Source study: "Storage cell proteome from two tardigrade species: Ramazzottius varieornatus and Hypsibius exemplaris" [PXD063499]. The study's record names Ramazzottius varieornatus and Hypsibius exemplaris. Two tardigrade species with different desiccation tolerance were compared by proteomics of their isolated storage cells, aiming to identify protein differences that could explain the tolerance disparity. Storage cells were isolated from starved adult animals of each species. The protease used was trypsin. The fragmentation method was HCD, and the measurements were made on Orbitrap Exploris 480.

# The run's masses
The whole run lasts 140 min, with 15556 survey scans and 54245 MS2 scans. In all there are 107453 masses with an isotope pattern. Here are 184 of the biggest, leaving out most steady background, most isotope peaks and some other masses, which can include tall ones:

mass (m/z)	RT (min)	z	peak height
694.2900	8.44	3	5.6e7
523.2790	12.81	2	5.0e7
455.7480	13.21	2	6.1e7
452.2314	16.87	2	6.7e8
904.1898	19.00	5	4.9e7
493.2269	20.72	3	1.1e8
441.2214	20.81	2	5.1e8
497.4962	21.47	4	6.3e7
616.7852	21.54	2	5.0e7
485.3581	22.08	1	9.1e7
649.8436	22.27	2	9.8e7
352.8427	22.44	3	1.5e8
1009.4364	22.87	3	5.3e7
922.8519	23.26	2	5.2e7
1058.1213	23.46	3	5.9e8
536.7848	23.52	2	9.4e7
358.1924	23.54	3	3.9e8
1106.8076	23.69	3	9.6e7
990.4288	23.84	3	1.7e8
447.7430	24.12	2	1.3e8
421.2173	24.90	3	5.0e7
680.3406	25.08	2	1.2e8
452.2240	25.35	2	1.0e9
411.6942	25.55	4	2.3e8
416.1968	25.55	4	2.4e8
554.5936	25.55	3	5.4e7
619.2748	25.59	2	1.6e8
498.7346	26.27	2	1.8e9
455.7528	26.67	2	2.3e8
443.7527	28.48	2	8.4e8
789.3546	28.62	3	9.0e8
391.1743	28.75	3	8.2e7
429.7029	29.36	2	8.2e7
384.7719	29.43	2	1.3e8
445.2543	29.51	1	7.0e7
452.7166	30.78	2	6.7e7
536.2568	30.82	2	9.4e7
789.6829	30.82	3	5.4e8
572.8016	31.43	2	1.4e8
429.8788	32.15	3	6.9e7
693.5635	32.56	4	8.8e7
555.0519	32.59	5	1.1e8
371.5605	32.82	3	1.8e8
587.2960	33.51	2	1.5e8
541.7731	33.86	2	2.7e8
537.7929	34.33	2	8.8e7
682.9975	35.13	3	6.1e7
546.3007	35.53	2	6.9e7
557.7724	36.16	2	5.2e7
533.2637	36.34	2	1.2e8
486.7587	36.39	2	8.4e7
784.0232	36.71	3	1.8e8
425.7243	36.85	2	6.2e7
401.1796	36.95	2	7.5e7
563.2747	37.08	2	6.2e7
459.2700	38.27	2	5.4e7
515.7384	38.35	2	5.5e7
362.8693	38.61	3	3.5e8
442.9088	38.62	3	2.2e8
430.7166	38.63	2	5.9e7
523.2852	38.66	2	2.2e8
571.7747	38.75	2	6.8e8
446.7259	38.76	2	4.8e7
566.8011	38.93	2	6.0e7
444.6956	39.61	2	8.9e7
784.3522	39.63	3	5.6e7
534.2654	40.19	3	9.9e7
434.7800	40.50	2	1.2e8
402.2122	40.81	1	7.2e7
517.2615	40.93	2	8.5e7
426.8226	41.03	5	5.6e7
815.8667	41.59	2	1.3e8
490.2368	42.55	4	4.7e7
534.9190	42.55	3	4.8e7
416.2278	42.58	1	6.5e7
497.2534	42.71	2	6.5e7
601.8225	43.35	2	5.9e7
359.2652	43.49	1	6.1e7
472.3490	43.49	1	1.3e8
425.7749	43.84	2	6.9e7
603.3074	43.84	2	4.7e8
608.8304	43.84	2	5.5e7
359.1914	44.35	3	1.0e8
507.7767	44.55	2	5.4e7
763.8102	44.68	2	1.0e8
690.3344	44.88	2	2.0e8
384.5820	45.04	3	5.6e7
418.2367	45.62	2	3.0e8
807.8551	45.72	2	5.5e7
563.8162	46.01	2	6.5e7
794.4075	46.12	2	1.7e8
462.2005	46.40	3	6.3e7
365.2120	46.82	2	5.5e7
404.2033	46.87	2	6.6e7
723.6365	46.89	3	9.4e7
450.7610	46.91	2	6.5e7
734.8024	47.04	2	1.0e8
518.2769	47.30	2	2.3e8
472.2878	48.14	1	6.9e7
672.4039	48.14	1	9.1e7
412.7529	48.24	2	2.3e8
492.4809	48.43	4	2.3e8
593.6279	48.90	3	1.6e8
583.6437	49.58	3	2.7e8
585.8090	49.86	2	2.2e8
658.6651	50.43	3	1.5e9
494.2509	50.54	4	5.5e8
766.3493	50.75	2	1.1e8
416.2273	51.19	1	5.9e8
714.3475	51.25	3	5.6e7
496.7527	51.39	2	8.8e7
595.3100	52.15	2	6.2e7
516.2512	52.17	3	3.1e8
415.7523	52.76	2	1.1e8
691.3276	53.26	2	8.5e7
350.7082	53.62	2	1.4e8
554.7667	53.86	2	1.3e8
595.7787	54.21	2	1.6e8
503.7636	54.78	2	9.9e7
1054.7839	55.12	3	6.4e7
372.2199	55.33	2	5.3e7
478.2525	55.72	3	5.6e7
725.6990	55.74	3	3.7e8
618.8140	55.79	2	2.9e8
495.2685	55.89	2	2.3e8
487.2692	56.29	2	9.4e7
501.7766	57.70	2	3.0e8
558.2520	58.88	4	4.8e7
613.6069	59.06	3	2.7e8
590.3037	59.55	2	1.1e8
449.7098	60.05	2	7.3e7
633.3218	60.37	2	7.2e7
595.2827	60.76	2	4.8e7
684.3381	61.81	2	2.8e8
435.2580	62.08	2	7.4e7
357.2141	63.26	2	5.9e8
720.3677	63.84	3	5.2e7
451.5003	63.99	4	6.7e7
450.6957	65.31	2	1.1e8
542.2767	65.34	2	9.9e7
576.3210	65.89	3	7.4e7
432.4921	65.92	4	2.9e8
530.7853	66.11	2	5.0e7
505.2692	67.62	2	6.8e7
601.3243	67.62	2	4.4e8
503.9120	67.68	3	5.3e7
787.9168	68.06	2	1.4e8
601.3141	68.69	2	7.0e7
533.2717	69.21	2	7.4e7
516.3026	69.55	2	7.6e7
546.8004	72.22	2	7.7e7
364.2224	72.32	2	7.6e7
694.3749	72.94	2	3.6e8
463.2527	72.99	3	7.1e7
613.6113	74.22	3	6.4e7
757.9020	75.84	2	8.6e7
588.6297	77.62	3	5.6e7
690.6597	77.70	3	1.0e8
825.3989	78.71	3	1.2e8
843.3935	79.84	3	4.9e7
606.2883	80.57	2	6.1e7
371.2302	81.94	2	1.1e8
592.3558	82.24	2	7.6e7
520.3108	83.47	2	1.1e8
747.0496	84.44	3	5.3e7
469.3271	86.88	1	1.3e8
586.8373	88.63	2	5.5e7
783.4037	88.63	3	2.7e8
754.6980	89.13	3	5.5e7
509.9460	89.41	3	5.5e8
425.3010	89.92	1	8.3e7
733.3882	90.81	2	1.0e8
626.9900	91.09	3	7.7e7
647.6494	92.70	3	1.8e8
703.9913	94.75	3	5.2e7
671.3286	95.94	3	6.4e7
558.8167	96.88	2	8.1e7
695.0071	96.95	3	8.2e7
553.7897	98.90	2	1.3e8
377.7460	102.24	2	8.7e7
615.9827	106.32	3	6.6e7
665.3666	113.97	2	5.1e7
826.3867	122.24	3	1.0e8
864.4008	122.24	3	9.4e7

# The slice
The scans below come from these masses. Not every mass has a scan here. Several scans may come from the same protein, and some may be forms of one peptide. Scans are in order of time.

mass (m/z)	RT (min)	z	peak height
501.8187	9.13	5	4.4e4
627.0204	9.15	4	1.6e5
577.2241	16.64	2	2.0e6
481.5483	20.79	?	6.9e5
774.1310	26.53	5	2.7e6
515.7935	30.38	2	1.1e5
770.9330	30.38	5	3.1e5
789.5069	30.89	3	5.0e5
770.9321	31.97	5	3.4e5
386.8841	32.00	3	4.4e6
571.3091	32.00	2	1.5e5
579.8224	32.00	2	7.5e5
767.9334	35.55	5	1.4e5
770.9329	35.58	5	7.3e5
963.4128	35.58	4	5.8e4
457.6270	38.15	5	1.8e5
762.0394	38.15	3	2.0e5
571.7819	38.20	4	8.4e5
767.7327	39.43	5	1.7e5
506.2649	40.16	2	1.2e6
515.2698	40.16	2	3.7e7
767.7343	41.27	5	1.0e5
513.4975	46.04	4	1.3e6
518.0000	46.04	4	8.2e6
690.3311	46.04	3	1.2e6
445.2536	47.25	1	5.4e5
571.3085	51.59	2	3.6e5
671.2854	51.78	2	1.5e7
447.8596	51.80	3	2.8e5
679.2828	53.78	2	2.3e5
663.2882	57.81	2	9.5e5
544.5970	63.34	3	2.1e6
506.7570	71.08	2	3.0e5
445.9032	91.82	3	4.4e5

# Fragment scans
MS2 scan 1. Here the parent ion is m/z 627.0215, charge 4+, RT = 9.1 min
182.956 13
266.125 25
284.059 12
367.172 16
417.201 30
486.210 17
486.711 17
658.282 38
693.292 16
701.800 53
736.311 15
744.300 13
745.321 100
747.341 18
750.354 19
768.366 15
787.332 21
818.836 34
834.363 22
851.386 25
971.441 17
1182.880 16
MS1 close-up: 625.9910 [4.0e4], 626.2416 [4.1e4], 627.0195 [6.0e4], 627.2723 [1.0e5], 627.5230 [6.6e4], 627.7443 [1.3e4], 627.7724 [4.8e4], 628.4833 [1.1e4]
Interpreted peaks: 747.341 = y7; 834.363 = y8; 971.441 = y9; 486.210 = y9^2; 658.282 = y12^2; 701.800 = y13^2; 745.321 = y14^2; 818.836 = y15^2; 266.125 = b3; 367.172 = b4; 768.366 = b9; 693.292 = y13-17^2; 736.311 = y14-18^2; 750.354 = b9-18; 851.386 = b10-18; 486.711 = y9^2 M+1
Assignment: AGHTVSGGTTM[Oxidation]SSSEQHSSSHSSSR
Reliability: 90%
Protein: CAHS12 (RvY_13011-1, A0A1D1VNN8)

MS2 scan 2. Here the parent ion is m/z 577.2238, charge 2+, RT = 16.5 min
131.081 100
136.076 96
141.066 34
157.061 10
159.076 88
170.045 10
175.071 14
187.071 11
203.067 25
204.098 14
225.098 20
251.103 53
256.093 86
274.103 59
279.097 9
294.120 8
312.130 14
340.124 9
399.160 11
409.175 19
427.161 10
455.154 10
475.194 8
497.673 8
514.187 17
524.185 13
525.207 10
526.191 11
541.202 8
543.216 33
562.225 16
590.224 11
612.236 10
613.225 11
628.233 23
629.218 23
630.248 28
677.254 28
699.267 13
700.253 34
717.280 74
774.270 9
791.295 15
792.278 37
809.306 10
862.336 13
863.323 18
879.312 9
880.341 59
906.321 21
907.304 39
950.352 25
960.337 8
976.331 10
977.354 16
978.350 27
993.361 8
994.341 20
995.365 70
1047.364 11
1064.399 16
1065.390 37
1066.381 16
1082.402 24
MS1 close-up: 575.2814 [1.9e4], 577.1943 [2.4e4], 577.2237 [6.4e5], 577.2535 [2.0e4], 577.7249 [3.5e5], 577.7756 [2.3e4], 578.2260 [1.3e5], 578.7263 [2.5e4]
Interpreted peaks: 204.098 = y2; 543.216 = y5; 630.248 = y6; 717.280 = y7; 880.341 = y8; 995.365 = y9; 1082.402 = y10; 159.076 = b2; 274.103 = b3; 950.352 = b9; 1064.399 = b10; 187.071 = y2-17; 525.207 = y5-18; 526.191 = y5-17; 612.236 = y6-18; 613.225 = y6-17; 699.267 = y7-18; 700.253 = y7-17; 862.336 = y8-18; 863.323 = y8-17; 977.354 = y9-18; 978.350 = y9-17; 141.066 = b2-18; 256.093 = b3-18; 1047.364 = b10-17; 524.185 = b10-17^2; 131.081 = a2; 157.061 = internal SS-18; 175.071 = internal SS; 203.067 = internal SD; 225.098 = internal SH; 251.103 = internal YS; 279.097 = internal DY; 294.120 = internal SSH-18; 312.130 = internal SSH; 340.124 = internal HSD; 399.160 = internal SSHS; 475.194 = internal YSSH; 136.076 = imm. Y
Assignment: ASDYSSHSDNA
Reliability: 99%
Protein: Uncharacterized protein (RvY_02173-1, A0A1D1UMK1)

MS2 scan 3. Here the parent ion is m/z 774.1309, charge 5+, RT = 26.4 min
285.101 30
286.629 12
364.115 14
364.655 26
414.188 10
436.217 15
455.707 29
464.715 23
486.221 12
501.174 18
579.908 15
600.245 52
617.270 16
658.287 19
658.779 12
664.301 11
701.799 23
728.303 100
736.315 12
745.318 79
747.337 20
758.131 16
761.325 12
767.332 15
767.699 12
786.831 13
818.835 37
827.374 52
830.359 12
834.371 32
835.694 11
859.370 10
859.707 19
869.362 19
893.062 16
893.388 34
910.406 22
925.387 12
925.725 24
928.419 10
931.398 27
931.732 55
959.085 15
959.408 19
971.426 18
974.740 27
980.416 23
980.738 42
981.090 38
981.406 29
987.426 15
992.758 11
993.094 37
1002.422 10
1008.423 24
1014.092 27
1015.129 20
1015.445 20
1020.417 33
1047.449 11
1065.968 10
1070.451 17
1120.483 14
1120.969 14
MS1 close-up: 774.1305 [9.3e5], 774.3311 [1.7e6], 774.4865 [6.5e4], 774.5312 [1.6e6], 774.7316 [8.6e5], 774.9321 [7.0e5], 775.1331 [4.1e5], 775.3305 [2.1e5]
Interpreted peaks: 436.217 = y4; 747.337 = y7; 834.371 = y8; 971.426 = y9; 486.221 = y9^2; 658.287 = y12^2; 701.799 = y13^2; 745.318 = y14^2; 980.416 = y29^3; 1014.092 = y30^3; 285.101 = b2; 501.174 = b4; 600.245 = b5; 728.303 = b6; 364.655 = b6^2; 827.374 = b7; 414.188 = b7^2; 928.419 = b8; 464.715 = b8^2; 736.315 = y14-18^2; 664.301 = b6-64; 910.406 = b8-18; 455.707 = b8-18^2
Assignment: M[Oxidation]HTDVQVTMDTAAGHTVSGGTTM[Dioxidation]SSSEQHSSSHSSSR
Reliability: 20%
Next best: M[Oxidation]HTDVQVTM[Dioxidation]DTAAGHTVSGGTTMSSSEQHSSSHSSSR (confidence 10%)
Protein: CAHS12 (RvY_13011-1, A0A1D1VNN8), if the peptide is right

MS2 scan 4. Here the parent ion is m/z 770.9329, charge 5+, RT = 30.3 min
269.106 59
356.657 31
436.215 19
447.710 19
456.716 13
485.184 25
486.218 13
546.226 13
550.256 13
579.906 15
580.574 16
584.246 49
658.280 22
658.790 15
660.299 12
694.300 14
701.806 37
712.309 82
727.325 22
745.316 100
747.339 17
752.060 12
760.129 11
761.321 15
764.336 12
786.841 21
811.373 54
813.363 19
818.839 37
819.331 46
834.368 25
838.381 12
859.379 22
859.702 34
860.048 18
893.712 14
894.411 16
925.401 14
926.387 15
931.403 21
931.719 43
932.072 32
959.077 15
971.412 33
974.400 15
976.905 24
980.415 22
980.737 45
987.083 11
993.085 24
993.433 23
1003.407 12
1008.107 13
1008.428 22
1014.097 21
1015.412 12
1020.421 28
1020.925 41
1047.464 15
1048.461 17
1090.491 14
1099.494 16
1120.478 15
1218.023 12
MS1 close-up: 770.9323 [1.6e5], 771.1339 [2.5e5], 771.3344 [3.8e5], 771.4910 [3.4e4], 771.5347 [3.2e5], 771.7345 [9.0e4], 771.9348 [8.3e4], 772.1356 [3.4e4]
Against scan 1, the neutral mass is about 1345.57 Da heavier. The peaks in common include that scan's y7, y8, y9^2, y12^2, y13^2, y14^2 and y15^2.
Interpreted peaks: 436.215 = y4; 660.299 = y6; 747.339 = y7; 834.368 = y8; 971.412 = y9; 486.218 = y9^2; 1099.494 = y10; 550.256 = y10^2; 658.280 = y12^2; 701.806 = y13^2; 745.316 = y14^2; 818.839 = y15^2; 546.226 = y15^3; 579.906 = y16^3; 976.905 = y19^2; 1020.421 = y20^2; 1120.478 = y22^2; 859.379 = y26^3; 931.403 = y28^3; 980.415 = y29^3; 1014.097 = y30^3; 269.106 = b2; 485.184 = b4; 584.246 = b5; 712.309 = b6; 356.657 = b6^2; 811.373 = b7; 456.716 = b8^2; 786.841 = y15-64^2; 694.300 = b6-18; 894.411 = b8-18; 447.710 = b8-18^2; 1048.461 = b21-18^2; 1020.925 = y20^2 M+1
Assignment: MHTDVQVTM[Oxidation]DTAAGHTVSGGTTM[Oxidation]SSSEQHSSSHSSSR
Reliability: 99%
Protein: CAHS12 (RvY_13011-1, A0A1D1VNN8)

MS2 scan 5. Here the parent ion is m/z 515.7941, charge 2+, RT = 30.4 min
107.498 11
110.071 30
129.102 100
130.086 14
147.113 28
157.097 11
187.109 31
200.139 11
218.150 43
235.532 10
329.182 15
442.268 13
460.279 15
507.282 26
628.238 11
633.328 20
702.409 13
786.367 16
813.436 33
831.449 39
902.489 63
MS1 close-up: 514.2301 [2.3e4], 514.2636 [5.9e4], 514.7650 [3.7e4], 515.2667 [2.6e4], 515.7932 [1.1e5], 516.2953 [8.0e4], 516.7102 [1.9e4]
Interpreted peaks: 147.113 = y1; 218.150 = y2; 460.279 = y4; 702.409 = y6; 831.449 = y7; 902.489 = y8; 200.139 = b2; 329.182 = b3; 442.268 = b4; 813.436 = b7; 129.102 = y1-18; 130.086 = y1-17; 507.282 = p-17^2
Assignment: KAEIELEAK
Reliability: 99%
Protein: CAHS12 (RvY_13011-1, A0A1D1VNN8)

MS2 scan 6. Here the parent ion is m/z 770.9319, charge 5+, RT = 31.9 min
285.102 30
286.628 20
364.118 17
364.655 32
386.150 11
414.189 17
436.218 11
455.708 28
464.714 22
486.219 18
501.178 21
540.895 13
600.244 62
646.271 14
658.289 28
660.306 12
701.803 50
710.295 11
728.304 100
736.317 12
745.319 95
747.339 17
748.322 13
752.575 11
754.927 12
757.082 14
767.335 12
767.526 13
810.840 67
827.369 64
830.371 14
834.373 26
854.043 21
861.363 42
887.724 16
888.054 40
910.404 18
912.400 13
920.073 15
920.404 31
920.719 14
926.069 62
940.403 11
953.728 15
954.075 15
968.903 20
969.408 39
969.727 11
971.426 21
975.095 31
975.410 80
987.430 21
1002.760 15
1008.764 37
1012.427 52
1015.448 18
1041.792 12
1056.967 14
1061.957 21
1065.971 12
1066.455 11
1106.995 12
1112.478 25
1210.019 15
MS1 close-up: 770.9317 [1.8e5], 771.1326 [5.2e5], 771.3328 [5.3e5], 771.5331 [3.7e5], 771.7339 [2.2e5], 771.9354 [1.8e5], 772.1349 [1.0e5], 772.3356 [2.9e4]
The same precursor as scan 4, but 2 min later. A modification may sit on another residue here, which would move the fragments between the two sites. The peaks in common include scan 4's y6, y7, y8, y9, y9^2, y12^2, y13^2 and y14^2.
Interpreted peaks: 436.218 = y4; 660.306 = y6; 747.339 = y7; 834.373 = y8; 971.426 = y9; 486.219 = y9^2; 658.289 = y12^2; 701.803 = y13^2; 745.319 = y14^2; 810.840 = y15^2; 540.895 = y15^3; 861.363 = y16^2; 940.403 = y18^2; 968.903 = y19^2; 1012.427 = y20^2; 1061.957 = y21^2; 1112.478 = y22^2; 830.371 = y25^3; 854.043 = y26^3; 887.724 = y27^3; 926.069 = y28^3; 1008.764 = y30^3; 1041.792 = y31^3; 285.102 = b2; 386.150 = b3; 501.178 = b4; 600.244 = b5; 728.304 = b6; 364.655 = b6^2; 827.369 = b7; 414.189 = b7^2; 464.714 = b8^2; 646.271 = b11^2; 736.317 = y14-18^2; 710.295 = b6-18; 910.404 = b8-18; 455.708 = b8-18^2; 1056.967 = b21-17^2; 1106.995 = b22-18^2; 767.335 = p-18^5; 767.526 = p-17^5; 364.118 = internal TM[Oxidation]D; 888.054 = y27^3 M+1; 969.408 = y19^2 M+1
Assignment: M[Oxidation]HTDVQVTM[Oxidation]DTAAGHTVSGGTTMSSSEQHSSSHSSSR
Reliability: 99%
Protein: CAHS12 (RvY_13011-1, A0A1D1VNN8)

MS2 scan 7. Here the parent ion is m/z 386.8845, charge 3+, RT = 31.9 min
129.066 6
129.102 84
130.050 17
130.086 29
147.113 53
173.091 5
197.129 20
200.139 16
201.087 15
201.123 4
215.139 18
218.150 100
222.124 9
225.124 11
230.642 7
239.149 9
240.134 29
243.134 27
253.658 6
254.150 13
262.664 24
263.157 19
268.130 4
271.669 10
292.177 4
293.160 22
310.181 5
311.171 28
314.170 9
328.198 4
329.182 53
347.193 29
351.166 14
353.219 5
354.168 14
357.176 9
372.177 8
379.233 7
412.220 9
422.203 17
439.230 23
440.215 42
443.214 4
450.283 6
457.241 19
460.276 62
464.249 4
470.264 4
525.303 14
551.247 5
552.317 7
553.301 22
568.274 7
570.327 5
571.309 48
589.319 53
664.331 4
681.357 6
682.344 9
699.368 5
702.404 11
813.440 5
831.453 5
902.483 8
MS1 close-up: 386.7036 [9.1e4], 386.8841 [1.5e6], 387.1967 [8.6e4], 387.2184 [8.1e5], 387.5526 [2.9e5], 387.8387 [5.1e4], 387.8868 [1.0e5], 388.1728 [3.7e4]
Against scan 5, the neutral mass is about 128.06 Da heavier. The peaks in common include scan 5's y1, y2, y4, y6, y7 and y8. Moved by the same mass: that scan's b2 to 328.198 (b3 here), b3 to 457.241 (b4 here), b4 to 570.327 (b5 here).
Interpreted peaks: 147.113 = y1; 218.150 = y2; 347.193 = y3; 460.276 = y4; 230.642 = y4^2; 589.319 = y5; 702.404 = y6; 831.453 = y7; 902.483 = y8; 328.198 = b3; 457.241 = b4; 570.327 = b5; 699.368 = b6; 129.102 = y1-18; 130.086 = y1-17; 200.139 = y2-18; 201.123 = y2-17; 329.182 = y3-18; 571.309 = y5-18; 813.440 = y7-18; 239.149 = b2-18; 240.134 = b2-17; 311.171 = b3-17; 439.230 = b4-18; 440.215 = b4-17; 552.317 = b5-18; 553.301 = b5-17; 681.357 = b6-18; 682.344 = b6-17; 173.091 = internal AE-28; 201.087 = internal AE; 215.139 = internal EI-28; 225.124 = internal EI-18; 243.134 = internal EI; 314.170 = internal AEI; 354.168 = internal EIE-18; 372.177 = internal EIE; 443.214 = internal AEIE
Assignment: QKAEIELEAK
Reliability: 99%
Protein: CAHS12 (RvY_13011-1, A0A1D1VNN8)

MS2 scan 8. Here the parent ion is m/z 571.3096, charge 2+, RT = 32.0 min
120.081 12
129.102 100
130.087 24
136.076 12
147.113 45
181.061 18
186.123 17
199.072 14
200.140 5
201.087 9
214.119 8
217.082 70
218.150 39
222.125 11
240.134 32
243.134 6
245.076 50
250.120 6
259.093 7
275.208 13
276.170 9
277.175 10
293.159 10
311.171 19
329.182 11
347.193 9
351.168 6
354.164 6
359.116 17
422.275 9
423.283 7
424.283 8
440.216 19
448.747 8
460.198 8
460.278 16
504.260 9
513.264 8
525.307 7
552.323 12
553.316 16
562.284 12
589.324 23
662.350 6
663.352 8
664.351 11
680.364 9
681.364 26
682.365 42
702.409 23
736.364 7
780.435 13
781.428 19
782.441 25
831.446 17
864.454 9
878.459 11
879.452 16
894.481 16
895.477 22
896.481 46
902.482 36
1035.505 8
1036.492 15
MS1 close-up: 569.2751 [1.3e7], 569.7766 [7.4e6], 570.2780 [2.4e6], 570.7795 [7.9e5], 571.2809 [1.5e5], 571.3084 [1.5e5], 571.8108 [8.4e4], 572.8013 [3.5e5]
Relative to scan 7, the neutral mass is about 17.03 Da lighter. The peaks in common include that scan's y1, y2, y3, y4, y5, y6, y7 and y8. Moved by the same mass: that scan's b3 to 311.171, b4 to 440.216.
Interpreted peaks: 147.113 = y1; 218.150 = y2; 347.193 = y3; 460.278 = y4; 589.324 = y5; 702.409 = y6; 831.446 = y7; 902.482 = y8; 240.134 = b2; 311.171 = b3; 440.216 = b4; 129.102 = y1-18; 130.087 = y1-17; 200.140 = y2-18; 329.182 = y3-18; 222.125 = b2-18; 293.159 = b3-18
Assignment: [Gln->pyro-Glu]-QKAEIELEAK
Reliability: 99%
Protein: CAHS12 (RvY_13011-1, A0A1D1VNN8)

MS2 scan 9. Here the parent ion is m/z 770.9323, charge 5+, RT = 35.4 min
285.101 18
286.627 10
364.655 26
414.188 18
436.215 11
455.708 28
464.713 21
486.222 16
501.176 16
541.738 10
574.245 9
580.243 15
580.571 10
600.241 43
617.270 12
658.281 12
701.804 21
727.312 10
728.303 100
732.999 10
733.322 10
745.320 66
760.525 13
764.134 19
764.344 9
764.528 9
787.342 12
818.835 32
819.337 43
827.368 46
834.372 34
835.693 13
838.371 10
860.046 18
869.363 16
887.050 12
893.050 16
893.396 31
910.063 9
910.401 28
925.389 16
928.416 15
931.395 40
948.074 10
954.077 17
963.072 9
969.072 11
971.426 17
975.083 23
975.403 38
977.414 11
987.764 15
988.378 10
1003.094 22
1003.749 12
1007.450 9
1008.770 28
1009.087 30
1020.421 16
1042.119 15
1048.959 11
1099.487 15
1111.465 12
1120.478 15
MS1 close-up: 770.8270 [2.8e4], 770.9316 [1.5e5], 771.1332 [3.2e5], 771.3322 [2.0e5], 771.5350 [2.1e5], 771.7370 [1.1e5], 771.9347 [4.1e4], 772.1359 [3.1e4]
Same precursor as scan 6, but 4 min later. A modification may sit on another residue here, which would move the fragments between the two sites. The peaks in common include that scan's y4, y8, y9, y9^2, y12^2, y13^2, y14^2 and y30^3.
Interpreted peaks: 436.215 = y4; 834.372 = y8; 971.426 = y9; 486.222 = y9^2; 1099.487 = y10; 658.281 = y12^2; 701.804 = y13^2; 745.320 = y14^2; 818.835 = y15^2; 869.363 = y16^2; 1020.421 = y20^2; 1120.478 = y22^2; 835.693 = y25^3; 893.050 = y27^3; 931.395 = y28^3; 975.083 = y29^3; 1008.770 = y30^3; 285.101 = b2; 501.176 = b4; 600.241 = b5; 728.303 = b6; 364.655 = b6^2; 827.368 = b7; 414.188 = b7^2; 928.416 = b8; 464.713 = b8^2; 541.738 = y10-17^2; 1111.465 = y22-18^2; 910.401 = b8-18; 455.708 = b8-18^2; 1048.959 = b21-17^2; 819.337 = y15^2 M+1
Assignment: M[Oxidation]HTDVQVTMDTAAGHTVSGGTTM[Oxidation]SSSEQHSSSHSSSR
Reliability: 99%
Protein: CAHS12 (RvY_13011-1, A0A1D1VNN8)

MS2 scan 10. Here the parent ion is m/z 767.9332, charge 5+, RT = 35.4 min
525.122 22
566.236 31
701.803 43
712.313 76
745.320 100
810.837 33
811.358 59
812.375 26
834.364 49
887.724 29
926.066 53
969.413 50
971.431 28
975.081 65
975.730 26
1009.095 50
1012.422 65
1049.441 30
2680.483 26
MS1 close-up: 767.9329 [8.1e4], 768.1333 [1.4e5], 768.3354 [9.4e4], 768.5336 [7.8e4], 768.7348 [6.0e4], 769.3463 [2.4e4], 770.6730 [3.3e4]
Interpreted peaks: 834.364 = y8; 971.431 = y9; 701.803 = y13^2; 745.320 = y14^2; 810.837 = y15^2; 1012.422 = y20^2; 887.724 = y27^3; 926.066 = y28^3; 975.081 = y29^3; 712.313 = b6; 566.236 = b5-18
Assignment: MHTDVQVTM[Oxidation]DTAAGHTVSGGTTMSSSEQHSSSHSSSR via the M+1 peak
Reliability: 85%
Protein: CAHS12 (RvY_13011-1, A0A1D1VNN8)

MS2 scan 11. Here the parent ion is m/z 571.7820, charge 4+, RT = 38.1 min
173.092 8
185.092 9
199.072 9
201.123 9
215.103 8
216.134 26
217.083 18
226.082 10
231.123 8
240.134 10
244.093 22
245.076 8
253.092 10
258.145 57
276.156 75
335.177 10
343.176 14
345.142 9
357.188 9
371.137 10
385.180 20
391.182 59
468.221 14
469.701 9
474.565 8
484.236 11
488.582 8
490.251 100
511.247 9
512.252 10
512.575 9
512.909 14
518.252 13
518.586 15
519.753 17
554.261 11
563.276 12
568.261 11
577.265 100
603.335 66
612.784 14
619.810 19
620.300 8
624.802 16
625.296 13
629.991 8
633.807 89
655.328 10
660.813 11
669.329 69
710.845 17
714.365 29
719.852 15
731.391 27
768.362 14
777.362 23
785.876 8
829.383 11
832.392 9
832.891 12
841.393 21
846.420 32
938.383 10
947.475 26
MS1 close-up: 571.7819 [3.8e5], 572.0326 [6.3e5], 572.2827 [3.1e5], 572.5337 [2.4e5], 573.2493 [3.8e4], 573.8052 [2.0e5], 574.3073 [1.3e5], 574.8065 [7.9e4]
Interpreted peaks: 276.156 = y2; 391.182 = y3; 490.251 = y4; 603.335 = y5; 731.391 = y6; 846.420 = y7; 947.475 = y8; 216.134 = b2; 468.221 = b4; 484.236 = b9^2; 519.753 = b10^2; 577.265 = b11^2; 385.180 = b11^3; 633.807 = b12^2; 669.329 = b13^2; 719.852 = b14^2; 777.362 = b15^2; 841.393 = b16^2; 258.145 = y2-18; 714.365 = y6-17; 568.261 = b11-18^2; 624.802 = b12-18^2; 625.296 = b12-17^2; 660.813 = b13-17^2; 710.845 = b14-18^2; 768.362 = b15-18^2; 832.392 = b16-18^2; 173.092 = internal AT; 199.072 = internal TD-18; 215.103 = internal VD; 217.083 = internal TD; 244.093 = internal DQ; 245.076 = internal DE; 253.092 = internal HD; 345.142 = internal TDQ; 832.891 = b16-18^2 M+1
Assignment: SKHDGKGEQADLATDQLVDEK
Reliability: 99%
Protein: Uncharacterized protein (RvY_02173-1, A0A1D1UMK1)

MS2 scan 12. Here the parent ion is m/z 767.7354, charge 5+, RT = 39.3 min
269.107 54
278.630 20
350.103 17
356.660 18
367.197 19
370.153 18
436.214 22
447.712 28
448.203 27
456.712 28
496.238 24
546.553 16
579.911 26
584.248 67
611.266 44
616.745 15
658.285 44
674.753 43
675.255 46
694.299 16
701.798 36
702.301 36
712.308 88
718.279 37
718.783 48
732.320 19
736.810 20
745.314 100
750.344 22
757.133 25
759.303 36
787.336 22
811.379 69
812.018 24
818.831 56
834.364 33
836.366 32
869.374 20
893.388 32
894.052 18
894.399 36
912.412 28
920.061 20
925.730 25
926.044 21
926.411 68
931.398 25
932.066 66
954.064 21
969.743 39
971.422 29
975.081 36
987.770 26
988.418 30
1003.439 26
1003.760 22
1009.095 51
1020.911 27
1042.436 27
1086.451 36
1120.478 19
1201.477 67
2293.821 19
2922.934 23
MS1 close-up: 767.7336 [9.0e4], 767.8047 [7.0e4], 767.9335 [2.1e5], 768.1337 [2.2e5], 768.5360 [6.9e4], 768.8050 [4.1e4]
Against scan 6, the neutral mass is about 15.98 Da lighter. Recurring here: that scan's y4, y8, y9, y12^2, y13^2 and y14^2. Shifted by that mass, divided by the ion's charge: that scan's b5 to 584.248, b6 to 712.308, b6^2 to 356.660, b7 to 811.379, b8^2 to 456.712.
Interpreted peaks: 436.214 = y4; 834.364 = y8; 971.422 = y9; 658.285 = y12^2; 701.798 = y13^2; 745.314 = y14^2; 818.831 = y15^2; 869.374 = y16^2; 579.911 = y16^3; 1120.478 = y22^2; 812.018 = y24^3; 931.398 = y28^3; 975.081 = y29^3; 269.107 = b2; 370.153 = b3; 584.248 = b5; 712.308 = b6; 356.660 = b6^2; 811.379 = b7; 912.412 = b8; 456.712 = b8^2; 278.630 = y5-17^2; 736.810 = y14-17^2; 694.299 = b6-18; 894.399 = b8-18; 447.712 = b8-18^2; 448.203 = b8-17^2; 702.301 = y13^2 M+1
Assignment: MHTDVQVTMDTAAGHTVSGGTTM[Oxidation]SSSEQHSSSHSSSR
Reliability: 85%
Protein: CAHS12 (RvY_13011-1, A0A1D1VNN8)

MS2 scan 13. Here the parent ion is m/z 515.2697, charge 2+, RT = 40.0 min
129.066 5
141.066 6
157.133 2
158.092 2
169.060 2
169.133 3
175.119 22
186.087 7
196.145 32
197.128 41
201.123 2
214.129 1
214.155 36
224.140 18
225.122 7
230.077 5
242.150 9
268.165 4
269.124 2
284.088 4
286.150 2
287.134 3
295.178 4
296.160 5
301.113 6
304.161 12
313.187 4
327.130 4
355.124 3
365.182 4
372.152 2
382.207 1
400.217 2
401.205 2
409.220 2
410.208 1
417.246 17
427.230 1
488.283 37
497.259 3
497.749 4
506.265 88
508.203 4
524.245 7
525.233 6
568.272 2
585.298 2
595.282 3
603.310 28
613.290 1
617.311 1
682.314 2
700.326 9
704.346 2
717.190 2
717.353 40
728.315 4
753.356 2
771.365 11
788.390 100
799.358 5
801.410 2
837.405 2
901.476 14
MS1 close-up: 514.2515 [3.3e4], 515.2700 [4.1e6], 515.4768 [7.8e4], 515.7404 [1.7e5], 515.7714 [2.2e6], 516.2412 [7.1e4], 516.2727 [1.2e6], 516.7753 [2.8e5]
Interpreted peaks: 175.119 = y1; 304.161 = y2; 417.246 = y3; 488.283 = y4; 603.310 = y5; 717.353 = y6; 788.390 = y7; 901.476 = y8; 242.150 = b2; 313.187 = b3; 427.230 = b4; 613.290 = b6; 158.092 = y1-17; 286.150 = y2-18; 287.134 = y2-17; 400.217 = y3-17; 585.298 = y5-18; 700.326 = y6-17; 771.365 = y7-17; 224.140 = b2-18; 225.122 = b2-17; 295.178 = b3-18; 296.160 = b3-17; 409.220 = b4-18; 524.245 = b5-18; 525.233 = b5-17; 595.282 = b6-18; 837.405 = b8-18; 214.155 = a2; 506.265 = p-18^2; 186.087 = internal AN; 230.077 = internal ND; 301.113 = internal AND; 372.152 = internal ANDA
Assignment: QLANDALER
Reliability: 99%
Protein: CAHS12 (RvY_13011-1, A0A1D1VNN8)

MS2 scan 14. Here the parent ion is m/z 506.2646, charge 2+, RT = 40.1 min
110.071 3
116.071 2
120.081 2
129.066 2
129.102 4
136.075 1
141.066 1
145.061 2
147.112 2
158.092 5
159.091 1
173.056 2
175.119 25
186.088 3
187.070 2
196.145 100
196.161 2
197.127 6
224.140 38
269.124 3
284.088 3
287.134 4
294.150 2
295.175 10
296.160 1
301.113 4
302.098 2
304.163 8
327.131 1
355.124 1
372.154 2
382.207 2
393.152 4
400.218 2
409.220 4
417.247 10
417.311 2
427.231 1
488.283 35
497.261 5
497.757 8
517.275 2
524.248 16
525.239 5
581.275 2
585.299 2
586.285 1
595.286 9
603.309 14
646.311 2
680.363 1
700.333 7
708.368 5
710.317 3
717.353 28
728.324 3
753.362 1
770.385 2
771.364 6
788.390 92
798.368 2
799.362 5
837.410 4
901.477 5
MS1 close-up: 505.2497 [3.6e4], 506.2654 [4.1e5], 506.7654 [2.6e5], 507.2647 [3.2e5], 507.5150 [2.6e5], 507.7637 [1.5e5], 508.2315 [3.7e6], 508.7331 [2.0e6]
Interpreted peaks: nothing assigned
Assignment: none found

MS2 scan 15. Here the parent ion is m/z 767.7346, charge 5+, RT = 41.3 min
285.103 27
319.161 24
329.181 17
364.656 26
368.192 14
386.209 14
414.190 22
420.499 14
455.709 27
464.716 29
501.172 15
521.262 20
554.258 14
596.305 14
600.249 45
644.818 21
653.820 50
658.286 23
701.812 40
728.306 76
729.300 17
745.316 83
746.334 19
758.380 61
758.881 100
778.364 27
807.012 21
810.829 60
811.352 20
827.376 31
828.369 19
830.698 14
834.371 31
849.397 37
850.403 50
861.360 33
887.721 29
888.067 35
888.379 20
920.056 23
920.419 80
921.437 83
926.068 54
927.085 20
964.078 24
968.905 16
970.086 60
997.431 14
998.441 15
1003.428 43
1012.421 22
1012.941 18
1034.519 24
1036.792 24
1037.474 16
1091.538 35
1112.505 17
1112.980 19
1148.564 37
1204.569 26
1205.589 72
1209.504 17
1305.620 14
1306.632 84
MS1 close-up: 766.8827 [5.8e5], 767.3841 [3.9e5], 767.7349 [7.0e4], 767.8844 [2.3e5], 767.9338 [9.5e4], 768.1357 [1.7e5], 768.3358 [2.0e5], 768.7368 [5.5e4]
Same precursor as scan 12, but 2 min later. A modification may sit on another residue here, which would move the fragments between the two sites. Shared peaks include scan 12's y8, y12^2, y13^2 and y14^2.
Interpreted peaks: 834.371 = y8; 658.286 = y12^2; 701.812 = y13^2; 745.316 = y14^2; 810.829 = y15^2; 861.360 = y16^2; 968.905 = y19^2; 1012.421 = y20^2; 1209.504 = y24^2; 887.721 = y27^3; 926.068 = y28^3; 1003.428 = y30^3; 285.103 = b2; 501.172 = b4; 600.249 = b5; 728.306 = b6; 364.656 = b6^2; 827.376 = b7; 414.190 = b7^2; 464.716 = b8^2; 455.709 = b8-18^2; 729.300 = b14-17^2; 998.441 = b20-17^2; 329.181 = internal QVT
Assignment: M[Oxidation]HTDVQVTMDTAAGHTVSGGTTMSSSEQHSSSHSSSR
Reliability: 90%
Protein: CAHS12 (RvY_13011-1, A0A1D1VNN8)

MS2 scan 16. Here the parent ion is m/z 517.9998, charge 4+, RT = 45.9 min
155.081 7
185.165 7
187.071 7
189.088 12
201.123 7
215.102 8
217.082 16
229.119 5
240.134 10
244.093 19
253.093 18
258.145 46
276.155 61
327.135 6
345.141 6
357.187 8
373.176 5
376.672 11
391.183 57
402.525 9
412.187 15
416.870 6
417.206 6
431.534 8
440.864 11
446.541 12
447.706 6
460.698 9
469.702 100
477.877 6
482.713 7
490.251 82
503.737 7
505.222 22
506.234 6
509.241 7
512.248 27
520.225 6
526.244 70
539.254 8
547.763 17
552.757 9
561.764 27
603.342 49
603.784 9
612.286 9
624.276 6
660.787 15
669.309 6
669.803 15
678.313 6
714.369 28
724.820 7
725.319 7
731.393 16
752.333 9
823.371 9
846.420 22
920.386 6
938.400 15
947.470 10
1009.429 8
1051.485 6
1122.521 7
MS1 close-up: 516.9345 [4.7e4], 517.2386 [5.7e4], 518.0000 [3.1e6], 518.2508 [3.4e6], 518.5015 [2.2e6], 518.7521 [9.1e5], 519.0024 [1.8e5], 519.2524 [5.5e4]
Against scan 11, this peptide measures about 215.13 Da lighter. The peaks in common include that scan's y2, y3, y4, y6, y7 and y8. Shifted by that mass, divided by the ion's charge: scan 11's b4 to 253.093 (b2 here), b9^2 to 376.672 (b7^2 here), b10^2 to 412.187 (b8^2 here), b11^2 to 469.702 (b9^2 here), b12^2 to 526.244 (b10^2 here).
Interpreted peaks: 276.155 = y2; 391.183 = y3; 490.251 = y4; 731.393 = y6; 846.420 = y7; 947.470 = y8; 253.093 = b2; 624.276 = b6; 752.333 = b7; 376.672 = b7^2; 823.371 = b8; 412.187 = b8^2; 938.400 = b9; 469.702 = b9^2; 1051.485 = b10; 526.244 = b10^2; 1122.521 = b11; 561.764 = b11^2; 612.286 = b12^2; 669.803 = b13^2; 258.145 = y2-18; 373.176 = y3-18; 714.369 = y6-17; 920.386 = b9-18; 460.698 = b9-18^2; 552.757 = b11-18^2; 724.820 = b14-18^2; 725.319 = b14-17^2; 187.071 = internal GE; 189.088 = internal TD-28; 201.123 = internal DL-28; 215.102 = internal VD; 217.082 = internal TD; 229.119 = internal DL; 244.093 = internal DQ; 345.141 = internal TDQ
Assignment: HDGKGEQADLATDQLVDEK
Reliability: 99%
Protein: Uncharacterized protein (RvY_02173-1, A0A1D1UMK1)

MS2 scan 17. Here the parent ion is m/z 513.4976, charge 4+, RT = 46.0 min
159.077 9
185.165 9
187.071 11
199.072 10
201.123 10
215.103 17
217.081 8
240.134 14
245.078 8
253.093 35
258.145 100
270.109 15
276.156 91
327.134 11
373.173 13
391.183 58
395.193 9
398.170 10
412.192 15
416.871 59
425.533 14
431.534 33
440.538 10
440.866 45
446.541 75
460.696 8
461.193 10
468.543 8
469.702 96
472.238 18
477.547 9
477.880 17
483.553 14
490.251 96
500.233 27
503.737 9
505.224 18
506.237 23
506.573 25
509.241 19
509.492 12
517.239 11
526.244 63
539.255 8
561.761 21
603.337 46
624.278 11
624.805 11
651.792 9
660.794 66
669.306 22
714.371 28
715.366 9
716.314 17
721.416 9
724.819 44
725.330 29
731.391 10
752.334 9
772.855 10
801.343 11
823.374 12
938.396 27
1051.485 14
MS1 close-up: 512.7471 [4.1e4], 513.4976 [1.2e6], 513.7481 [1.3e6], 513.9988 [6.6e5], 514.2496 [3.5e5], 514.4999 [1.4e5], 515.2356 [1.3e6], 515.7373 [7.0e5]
Against scan 16, the neutral mass is about 18.01 Da lighter. Shared peaks include that scan's b9^2, b10, b10^2, b11^2, y2, y3, y4 and y6. Moved by the same mass, divided by the ion's charge: that scan's b13^2 to 660.794.
Interpreted peaks: 276.156 = y2; 391.183 = y3; 490.251 = y4; 603.337 = y5; 731.391 = y6; 253.093 = b2; 624.278 = b6; 752.334 = b7; 823.374 = b8; 412.192 = b8^2; 938.396 = b9; 469.702 = b9^2; 1051.485 = b10; 526.244 = b10^2; 561.761 = b11^2; 660.794 = b13^2; 440.866 = b13^3; 724.819 = b14^2; 483.553 = b14^3; 258.145 = y2-18; 373.173 = y3-18; 472.238 = y4-18; 714.371 = y6-17; 460.696 = b9-18^2; 461.193 = b9-17^2; 517.239 = b10-18^2; 651.792 = b13-18^2; 716.314 = b14-17^2; 772.855 = b15-17^2; 509.241 = p-17^4; 159.077 = internal GE-28; 187.071 = internal GE; 199.072 = internal T[Dehydrated]D; 215.103 = internal VD; 217.081 = internal DE-28; 245.078 = internal DE; 270.109 = internal AT[Dehydrated]D; 398.170 = internal AT[Dehydrated]DQ; 509.492 = p-17^4 M+1
Assignment: HDGKGEQADLAT[Dehydrated]DQLVDEK
Reliability: 60%
Next best: HDGKGEQADLATD[Dehydrated]QLVDEK (confidence 30%)
Protein: Uncharacterized protein (RvY_02173-1, A0A1D1UMK1)

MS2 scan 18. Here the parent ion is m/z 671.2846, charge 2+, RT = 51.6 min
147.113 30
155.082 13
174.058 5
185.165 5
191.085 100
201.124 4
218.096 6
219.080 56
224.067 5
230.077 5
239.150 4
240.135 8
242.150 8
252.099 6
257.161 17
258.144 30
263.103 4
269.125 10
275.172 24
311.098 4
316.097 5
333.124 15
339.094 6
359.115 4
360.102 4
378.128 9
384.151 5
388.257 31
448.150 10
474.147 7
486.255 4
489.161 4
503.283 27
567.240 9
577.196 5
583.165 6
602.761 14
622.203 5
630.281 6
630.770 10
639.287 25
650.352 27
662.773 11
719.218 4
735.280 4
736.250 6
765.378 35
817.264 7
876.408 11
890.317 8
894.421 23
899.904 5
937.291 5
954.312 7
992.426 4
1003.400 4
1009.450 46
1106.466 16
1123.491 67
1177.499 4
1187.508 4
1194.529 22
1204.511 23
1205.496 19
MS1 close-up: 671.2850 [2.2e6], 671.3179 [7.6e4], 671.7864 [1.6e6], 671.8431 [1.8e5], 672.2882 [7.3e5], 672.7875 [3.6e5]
Interpreted peaks: 147.113 = y1; 275.172 = y2; 388.257 = y3; 503.283 = y4; 650.352 = y5; 765.378 = y6; 894.421 = y7; 1009.450 = y8; 1123.491 = y9; 1194.529 = y10; 219.080 = b2; 333.124 = b3; 448.150 = b4; 577.196 = b5; 954.312 = b8; 257.161 = y2-18; 258.144 = y2-17; 486.255 = y4-17; 876.408 = y7-18; 992.426 = y8-17; 1106.466 = y9-17; 1177.499 = y10-17; 155.082 = b2-64; 269.125 = b3-64; 316.097 = b3-17; 384.151 = b4-64; 890.317 = b8-64; 937.291 = b8-17; 1003.400 = b9-64; 191.085 = a2; 639.287 = p-64^2; 662.773 = p-17^2; 230.077 = internal ND; 242.150 = internal LQ; 263.103 = internal DF; 360.102 = internal DED; 378.128 = internal DFD; 474.147 = internal NDED
Assignment: M[Oxidation]ANDEDFDLQK
Reliability: 99%
Protein: Uncharacterized protein (RvY_02173-1, A0A1D1UMK1)

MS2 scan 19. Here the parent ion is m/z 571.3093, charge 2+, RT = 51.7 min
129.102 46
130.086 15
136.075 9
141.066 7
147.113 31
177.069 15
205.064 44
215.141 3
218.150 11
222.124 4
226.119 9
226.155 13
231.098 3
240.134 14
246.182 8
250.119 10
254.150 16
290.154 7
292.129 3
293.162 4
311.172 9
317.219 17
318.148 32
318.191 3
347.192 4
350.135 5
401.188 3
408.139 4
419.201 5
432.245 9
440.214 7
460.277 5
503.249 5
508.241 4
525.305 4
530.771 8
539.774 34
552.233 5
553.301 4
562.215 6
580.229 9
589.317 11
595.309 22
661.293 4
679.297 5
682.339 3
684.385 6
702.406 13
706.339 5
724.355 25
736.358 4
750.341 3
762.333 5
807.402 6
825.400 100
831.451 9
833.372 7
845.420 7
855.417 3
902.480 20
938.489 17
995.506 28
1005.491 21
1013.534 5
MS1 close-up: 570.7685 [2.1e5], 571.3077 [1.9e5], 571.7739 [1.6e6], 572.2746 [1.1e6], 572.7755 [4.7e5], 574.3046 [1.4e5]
Same precursor as scan 8, but 20 min later. Recurring here: that scan's y1, y2, y3, y4, y5, y6, y7 and y8.
Interpreted peaks: 147.113 = y1; 218.150 = y2; 347.192 = y3; 460.277 = y4; 589.317 = y5; 702.406 = y6; 831.451 = y7; 902.480 = y8; 240.134 = b2; 311.172 = b3; 440.214 = b4; 553.301 = b5; 682.339 = b6; 995.506 = b9; 129.102 = y1-18; 130.086 = y1-17; 222.124 = b2-18; 293.162 = b3-18; 525.305 = a5
Assignment: [Gln->pyro-Glu]-QKAEIELEAK
Reliability: 99%
Protein: CAHS12 (RvY_13011-1, A0A1D1VNN8)
Probable second peptide in the scan: M[Oxidation]GLTEYDAVK [z=2] - 205.064 = b2; 246.182 = y2; 317.219 = y3; 318.148 = b3; 432.245 = y4; 595.309 = y5; 724.355 = y6; 825.400 = y7; 938.489 = y8

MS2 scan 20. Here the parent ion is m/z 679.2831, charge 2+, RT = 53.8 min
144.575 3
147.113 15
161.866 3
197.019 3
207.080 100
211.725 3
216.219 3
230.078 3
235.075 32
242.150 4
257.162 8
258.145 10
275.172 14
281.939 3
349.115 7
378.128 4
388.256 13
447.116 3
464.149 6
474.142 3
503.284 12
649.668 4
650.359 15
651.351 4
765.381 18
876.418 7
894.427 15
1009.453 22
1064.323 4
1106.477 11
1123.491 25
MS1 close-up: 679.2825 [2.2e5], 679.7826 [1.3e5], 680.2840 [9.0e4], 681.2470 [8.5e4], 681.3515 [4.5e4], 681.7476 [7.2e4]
Compared with scan 18, the neutral mass is about 16.00 Da heavier. Shared peaks include scan 18's y2, y3, y4, y5, y6, y7, y8 and y9. Moved by the same mass: that scan's b2 to 235.075, b3 to 349.115, b4 to 464.149.
Interpreted peaks: 147.113 = y1; 275.172 = y2; 388.256 = y3; 503.284 = y4; 650.359 = y5; 765.381 = y6; 894.427 = y7; 1009.453 = y8; 1123.491 = y9; 235.075 = b2; 349.115 = b3; 464.149 = b4; 257.162 = y2-18; 258.145 = y2-17; 876.418 = y7-18; 1106.477 = y9-17; 447.116 = b4-17; 207.080 = a2; 230.078 = internal ND; 242.150 = internal LQ; 378.128 = internal DFD
Assignment: M[Dioxidation]ANDEDFDLQK
Reliability: 80%
Protein: Uncharacterized protein (RvY_02173-1, A0A1D1UMK1), if the peptide is right

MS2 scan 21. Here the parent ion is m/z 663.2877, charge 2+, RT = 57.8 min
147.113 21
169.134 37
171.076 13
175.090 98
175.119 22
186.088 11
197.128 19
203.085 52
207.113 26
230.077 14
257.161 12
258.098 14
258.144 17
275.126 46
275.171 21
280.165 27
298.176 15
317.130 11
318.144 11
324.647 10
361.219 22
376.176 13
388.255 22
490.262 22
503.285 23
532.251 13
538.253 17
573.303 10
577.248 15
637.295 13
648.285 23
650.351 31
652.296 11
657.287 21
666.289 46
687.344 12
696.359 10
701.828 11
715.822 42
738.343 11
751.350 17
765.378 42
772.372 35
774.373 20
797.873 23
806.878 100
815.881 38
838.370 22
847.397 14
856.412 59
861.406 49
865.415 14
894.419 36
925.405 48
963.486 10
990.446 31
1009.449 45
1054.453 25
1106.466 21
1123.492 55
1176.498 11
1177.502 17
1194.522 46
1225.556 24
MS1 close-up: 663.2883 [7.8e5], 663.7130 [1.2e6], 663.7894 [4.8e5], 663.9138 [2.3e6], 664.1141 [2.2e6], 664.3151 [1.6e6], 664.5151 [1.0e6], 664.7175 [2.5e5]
Against scan 18, this peptide measures about 15.99 Da lighter. Recurring here: scan 18's y3, y4, y5, y6, y7, y8, y9 and y10. Shifted by that mass: that scan's b2 to 203.085, b3 to 317.130.
Interpreted peaks: 147.113 = y1; 275.171 = y2; 388.255 = y3; 503.285 = y4; 650.351 = y5; 765.378 = y6; 894.419 = y7; 1009.449 = y8; 1123.492 = y9; 1194.522 = y10; 203.085 = b2; 317.130 = b3; 257.161 = y2-18; 258.144 = y2-17; 1106.466 = y9-17; 1177.502 = y10-17; 175.090 = a2
Assignment: MANDEDFDLQK
Reliability: 99%
Protein: Uncharacterized protein (RvY_02173-1, A0A1D1UMK1)
Probable second peptide in the scan: HHTSGGATQSETHVISVPVTSFESSNM[Oxidation]ESVR [z=5] - 175.119 = y1; 275.126 = b2; 361.219 = y3; 490.262 = y4; 577.248 = b6; 637.295 = y5; 648.285 = b7; 838.370 = y7; 925.405 = y8; 1054.453 = y9

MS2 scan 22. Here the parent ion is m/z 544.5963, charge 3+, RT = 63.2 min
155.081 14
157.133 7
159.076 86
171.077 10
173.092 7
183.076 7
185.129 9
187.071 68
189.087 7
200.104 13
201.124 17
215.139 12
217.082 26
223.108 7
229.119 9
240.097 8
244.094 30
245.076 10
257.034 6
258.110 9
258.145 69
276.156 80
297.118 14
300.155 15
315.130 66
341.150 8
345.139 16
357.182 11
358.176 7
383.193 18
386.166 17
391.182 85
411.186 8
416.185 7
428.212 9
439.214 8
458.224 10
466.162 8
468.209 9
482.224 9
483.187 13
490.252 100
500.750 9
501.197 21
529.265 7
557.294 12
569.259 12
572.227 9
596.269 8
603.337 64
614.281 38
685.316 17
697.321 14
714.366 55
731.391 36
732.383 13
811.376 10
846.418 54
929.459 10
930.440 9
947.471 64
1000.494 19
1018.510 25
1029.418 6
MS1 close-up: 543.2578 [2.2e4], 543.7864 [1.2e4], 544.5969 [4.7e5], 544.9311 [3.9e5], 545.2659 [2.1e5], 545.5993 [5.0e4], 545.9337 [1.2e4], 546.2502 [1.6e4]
Against scan 16, the neutral mass is about 437.20 Da lighter. The peaks in common include scan 16's y2, y3, y4, y6, y7 and y8. Moved by the same mass: that scan's b6 to 187.071 (b2 here), b7 to 315.130 (b3 here), b8 to 386.166 (b4 here), b9 to 501.197 (b5 here), b10 to 614.281 (b6 here).
Interpreted peaks: 276.156 = y2; 391.182 = y3; 490.252 = y4; 603.337 = y5; 731.391 = y6; 846.418 = y7; 947.471 = y8; 1018.510 = y9; 187.071 = b2; 315.130 = b3; 386.166 = b4; 501.197 = b5; 614.281 = b6; 685.316 = b7; 258.145 = y2-18; 714.366 = y6-17; 929.459 = y8-18; 930.440 = y8-17; 1000.494 = y9-18; 500.750 = y9-18^2; 557.294 = y10-18^2; 297.118 = b3-18; 483.187 = b5-18; 596.269 = b6-18; 159.076 = a2; 155.081 = internal AT-18; 157.133 = internal LA-28; 173.092 = internal AT; 185.129 = internal LA; 189.087 = internal TD-28; 200.104 = internal QA; 201.124 = internal DL-28; 217.082 = internal TD; 229.119 = internal DL; 240.097 = internal EQ-18; 244.094 = internal DQ; 245.076 = internal DE; 258.110 = internal EQ; 300.155 = internal ADL; 345.139 = internal TDQ; 428.212 = internal QADL; 458.224 = internal TDQL
Assignment: GEQADLATDQLVDEK
Reliability: 99%
Protein: Uncharacterized protein (RvY_02173-1, A0A1D1UMK1)

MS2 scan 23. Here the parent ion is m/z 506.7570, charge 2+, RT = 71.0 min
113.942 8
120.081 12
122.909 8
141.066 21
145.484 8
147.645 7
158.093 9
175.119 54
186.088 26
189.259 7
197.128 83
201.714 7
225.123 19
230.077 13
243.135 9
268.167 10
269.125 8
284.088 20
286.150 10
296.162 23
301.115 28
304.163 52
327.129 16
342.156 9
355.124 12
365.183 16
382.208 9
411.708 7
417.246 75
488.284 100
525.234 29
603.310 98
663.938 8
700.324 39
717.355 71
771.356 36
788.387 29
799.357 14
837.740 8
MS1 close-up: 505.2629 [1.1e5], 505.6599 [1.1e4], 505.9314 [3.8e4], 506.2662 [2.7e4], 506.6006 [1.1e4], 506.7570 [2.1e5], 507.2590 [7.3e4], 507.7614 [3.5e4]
Relative to scan 13, the neutral mass is about 17.03 Da lighter. Recurring here: scan 13's y1, y2, y3, y4, y5, y6 and y7. Moved by the same mass: scan 13's b2 to 225.123, b3 to 296.162.
Interpreted peaks: 175.119 = y1; 304.163 = y2; 417.246 = y3; 488.284 = y4; 603.310 = y5; 717.355 = y6; 788.387 = y7; 225.123 = b2; 296.162 = b3; 525.234 = b5; 158.093 = y1-17; 286.150 = y2-18; 700.324 = y6-17; 771.356 = y7-17; 197.128 = a2; 268.167 = a3; 186.088 = internal AN; 230.077 = internal ND; 243.135 = internal LE; 301.115 = internal AND
Assignment: [Gln->pyro-Glu]-QLANDALER
Reliability: 99%
Protein: CAHS12 (RvY_13011-1, A0A1D1VNN8)

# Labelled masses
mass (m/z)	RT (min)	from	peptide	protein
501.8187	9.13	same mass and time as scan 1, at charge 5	AGHTVSGGTTM[Oxidation]SSSEQHSSSHSSSR	CAHS12 (A0A1D1VNN8)
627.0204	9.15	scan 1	AGHTVSGGTTM[Oxidation]SSSEQHSSSHSSSR	CAHS12 (A0A1D1VNN8)
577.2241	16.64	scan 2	ASDYSSHSDNA	Uncharacterized protein (A0A1D1UMK1)
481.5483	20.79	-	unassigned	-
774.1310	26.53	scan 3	M[Oxidation]HTDVQVTMDTAAGHTVSGGTTM[Dioxidation]SSSEQHSSSHSSSR (only a guess)	CAHS12 (A0A1D1VNN8), if the peptide is right
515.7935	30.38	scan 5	KAEIELEAK	CAHS12 (A0A1D1VNN8)
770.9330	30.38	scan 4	MHTDVQVTM[Oxidation]DTAAGHTVSGGTTM[Oxidation]SSSEQHSSSHSSSR	CAHS12 (A0A1D1VNN8)
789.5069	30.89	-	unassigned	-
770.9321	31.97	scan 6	M[Oxidation]HTDVQVTM[Oxidation]DTAAGHTVSGGTTMSSSEQHSSSHSSSR	CAHS12 (A0A1D1VNN8)
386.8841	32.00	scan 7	QKAEIELEAK	CAHS12 (A0A1D1VNN8)
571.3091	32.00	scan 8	[Gln->pyro-Glu]-QKAEIELEAK	CAHS12 (A0A1D1VNN8)
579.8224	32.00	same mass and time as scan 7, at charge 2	QKAEIELEAK	CAHS12 (A0A1D1VNN8)
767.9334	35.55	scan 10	MHTDVQVTM[Oxidation]DTAAGHTVSGGTTMSSSEQHSSSHSSSR via the M+1 peak	CAHS12 (A0A1D1VNN8)
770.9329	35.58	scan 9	M[Oxidation]HTDVQVTMDTAAGHTVSGGTTM[Oxidation]SSSEQHSSSHSSSR	CAHS12 (A0A1D1VNN8)
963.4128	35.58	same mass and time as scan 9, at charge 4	M[Oxidation]HTDVQVTMDTAAGHTVSGGTTM[Oxidation]SSSEQHSSSHSSSR	CAHS12 (A0A1D1VNN8)
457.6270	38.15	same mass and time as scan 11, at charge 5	SKHDGKGEQADLATDQLVDEK	Uncharacterized protein (A0A1D1UMK1)
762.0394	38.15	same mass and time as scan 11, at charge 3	SKHDGKGEQADLATDQLVDEK	Uncharacterized protein (A0A1D1UMK1)
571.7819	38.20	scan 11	SKHDGKGEQADLATDQLVDEK	Uncharacterized protein (A0A1D1UMK1)
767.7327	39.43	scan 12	MHTDVQVTMDTAAGHTVSGGTTM[Oxidation]SSSEQHSSSHSSSR	CAHS12 (A0A1D1VNN8)
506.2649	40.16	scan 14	unassigned	-
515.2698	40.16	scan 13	QLANDALER	CAHS12 (A0A1D1VNN8)
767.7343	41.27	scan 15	M[Oxidation]HTDVQVTMDTAAGHTVSGGTTMSSSEQHSSSHSSSR	CAHS12 (A0A1D1VNN8)
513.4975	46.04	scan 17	HDGKGEQADLAT[Dehydrated]DQLVDEK (site uncertain)	Uncharacterized protein (A0A1D1UMK1)
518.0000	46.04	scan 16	HDGKGEQADLATDQLVDEK	Uncharacterized protein (A0A1D1UMK1)
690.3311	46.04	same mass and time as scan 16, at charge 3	HDGKGEQADLATDQLVDEK	Uncharacterized protein (A0A1D1UMK1)
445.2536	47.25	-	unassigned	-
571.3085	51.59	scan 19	[Gln->pyro-Glu]-QKAEIELEAK	CAHS12 (A0A1D1VNN8)
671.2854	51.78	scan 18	M[Oxidation]ANDEDFDLQK	Uncharacterized protein (A0A1D1UMK1)
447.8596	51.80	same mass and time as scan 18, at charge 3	M[Oxidation]ANDEDFDLQK	Uncharacterized protein (A0A1D1UMK1)
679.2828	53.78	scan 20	M[Dioxidation]ANDEDFDLQK (uncertain)	Uncharacterized protein (A0A1D1UMK1), if the peptide is right
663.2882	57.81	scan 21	MANDEDFDLQK	Uncharacterized protein (A0A1D1UMK1)
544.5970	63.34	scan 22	GEQADLATDQLVDEK	Uncharacterized protein (A0A1D1UMK1)
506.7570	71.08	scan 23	[Gln->pyro-Glu]-QLANDALER	CAHS12 (A0A1D1VNN8)
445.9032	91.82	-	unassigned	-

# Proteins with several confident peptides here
- Scans 1, 4, 5, 6, 7, 8, 9, 10, 12, 13, 15, 19 and 23: 5 peptides of CAHS12 (RvY_13011-1, A0A1D1VNN8). These scans cover residues 226-235, 246-254 and 257-293 of its 297 residues. Scan 3 may belong here too.
- Scans 2, 11, 16, 17, 18, 21 and 22: 5 peptides of Uncharacterized protein (RvY_02173-1, A0A1D1UMK1). These scans cover residues 5-15, 38-58 and 86-96 of its 96 residues. Scan 20 may belong here too.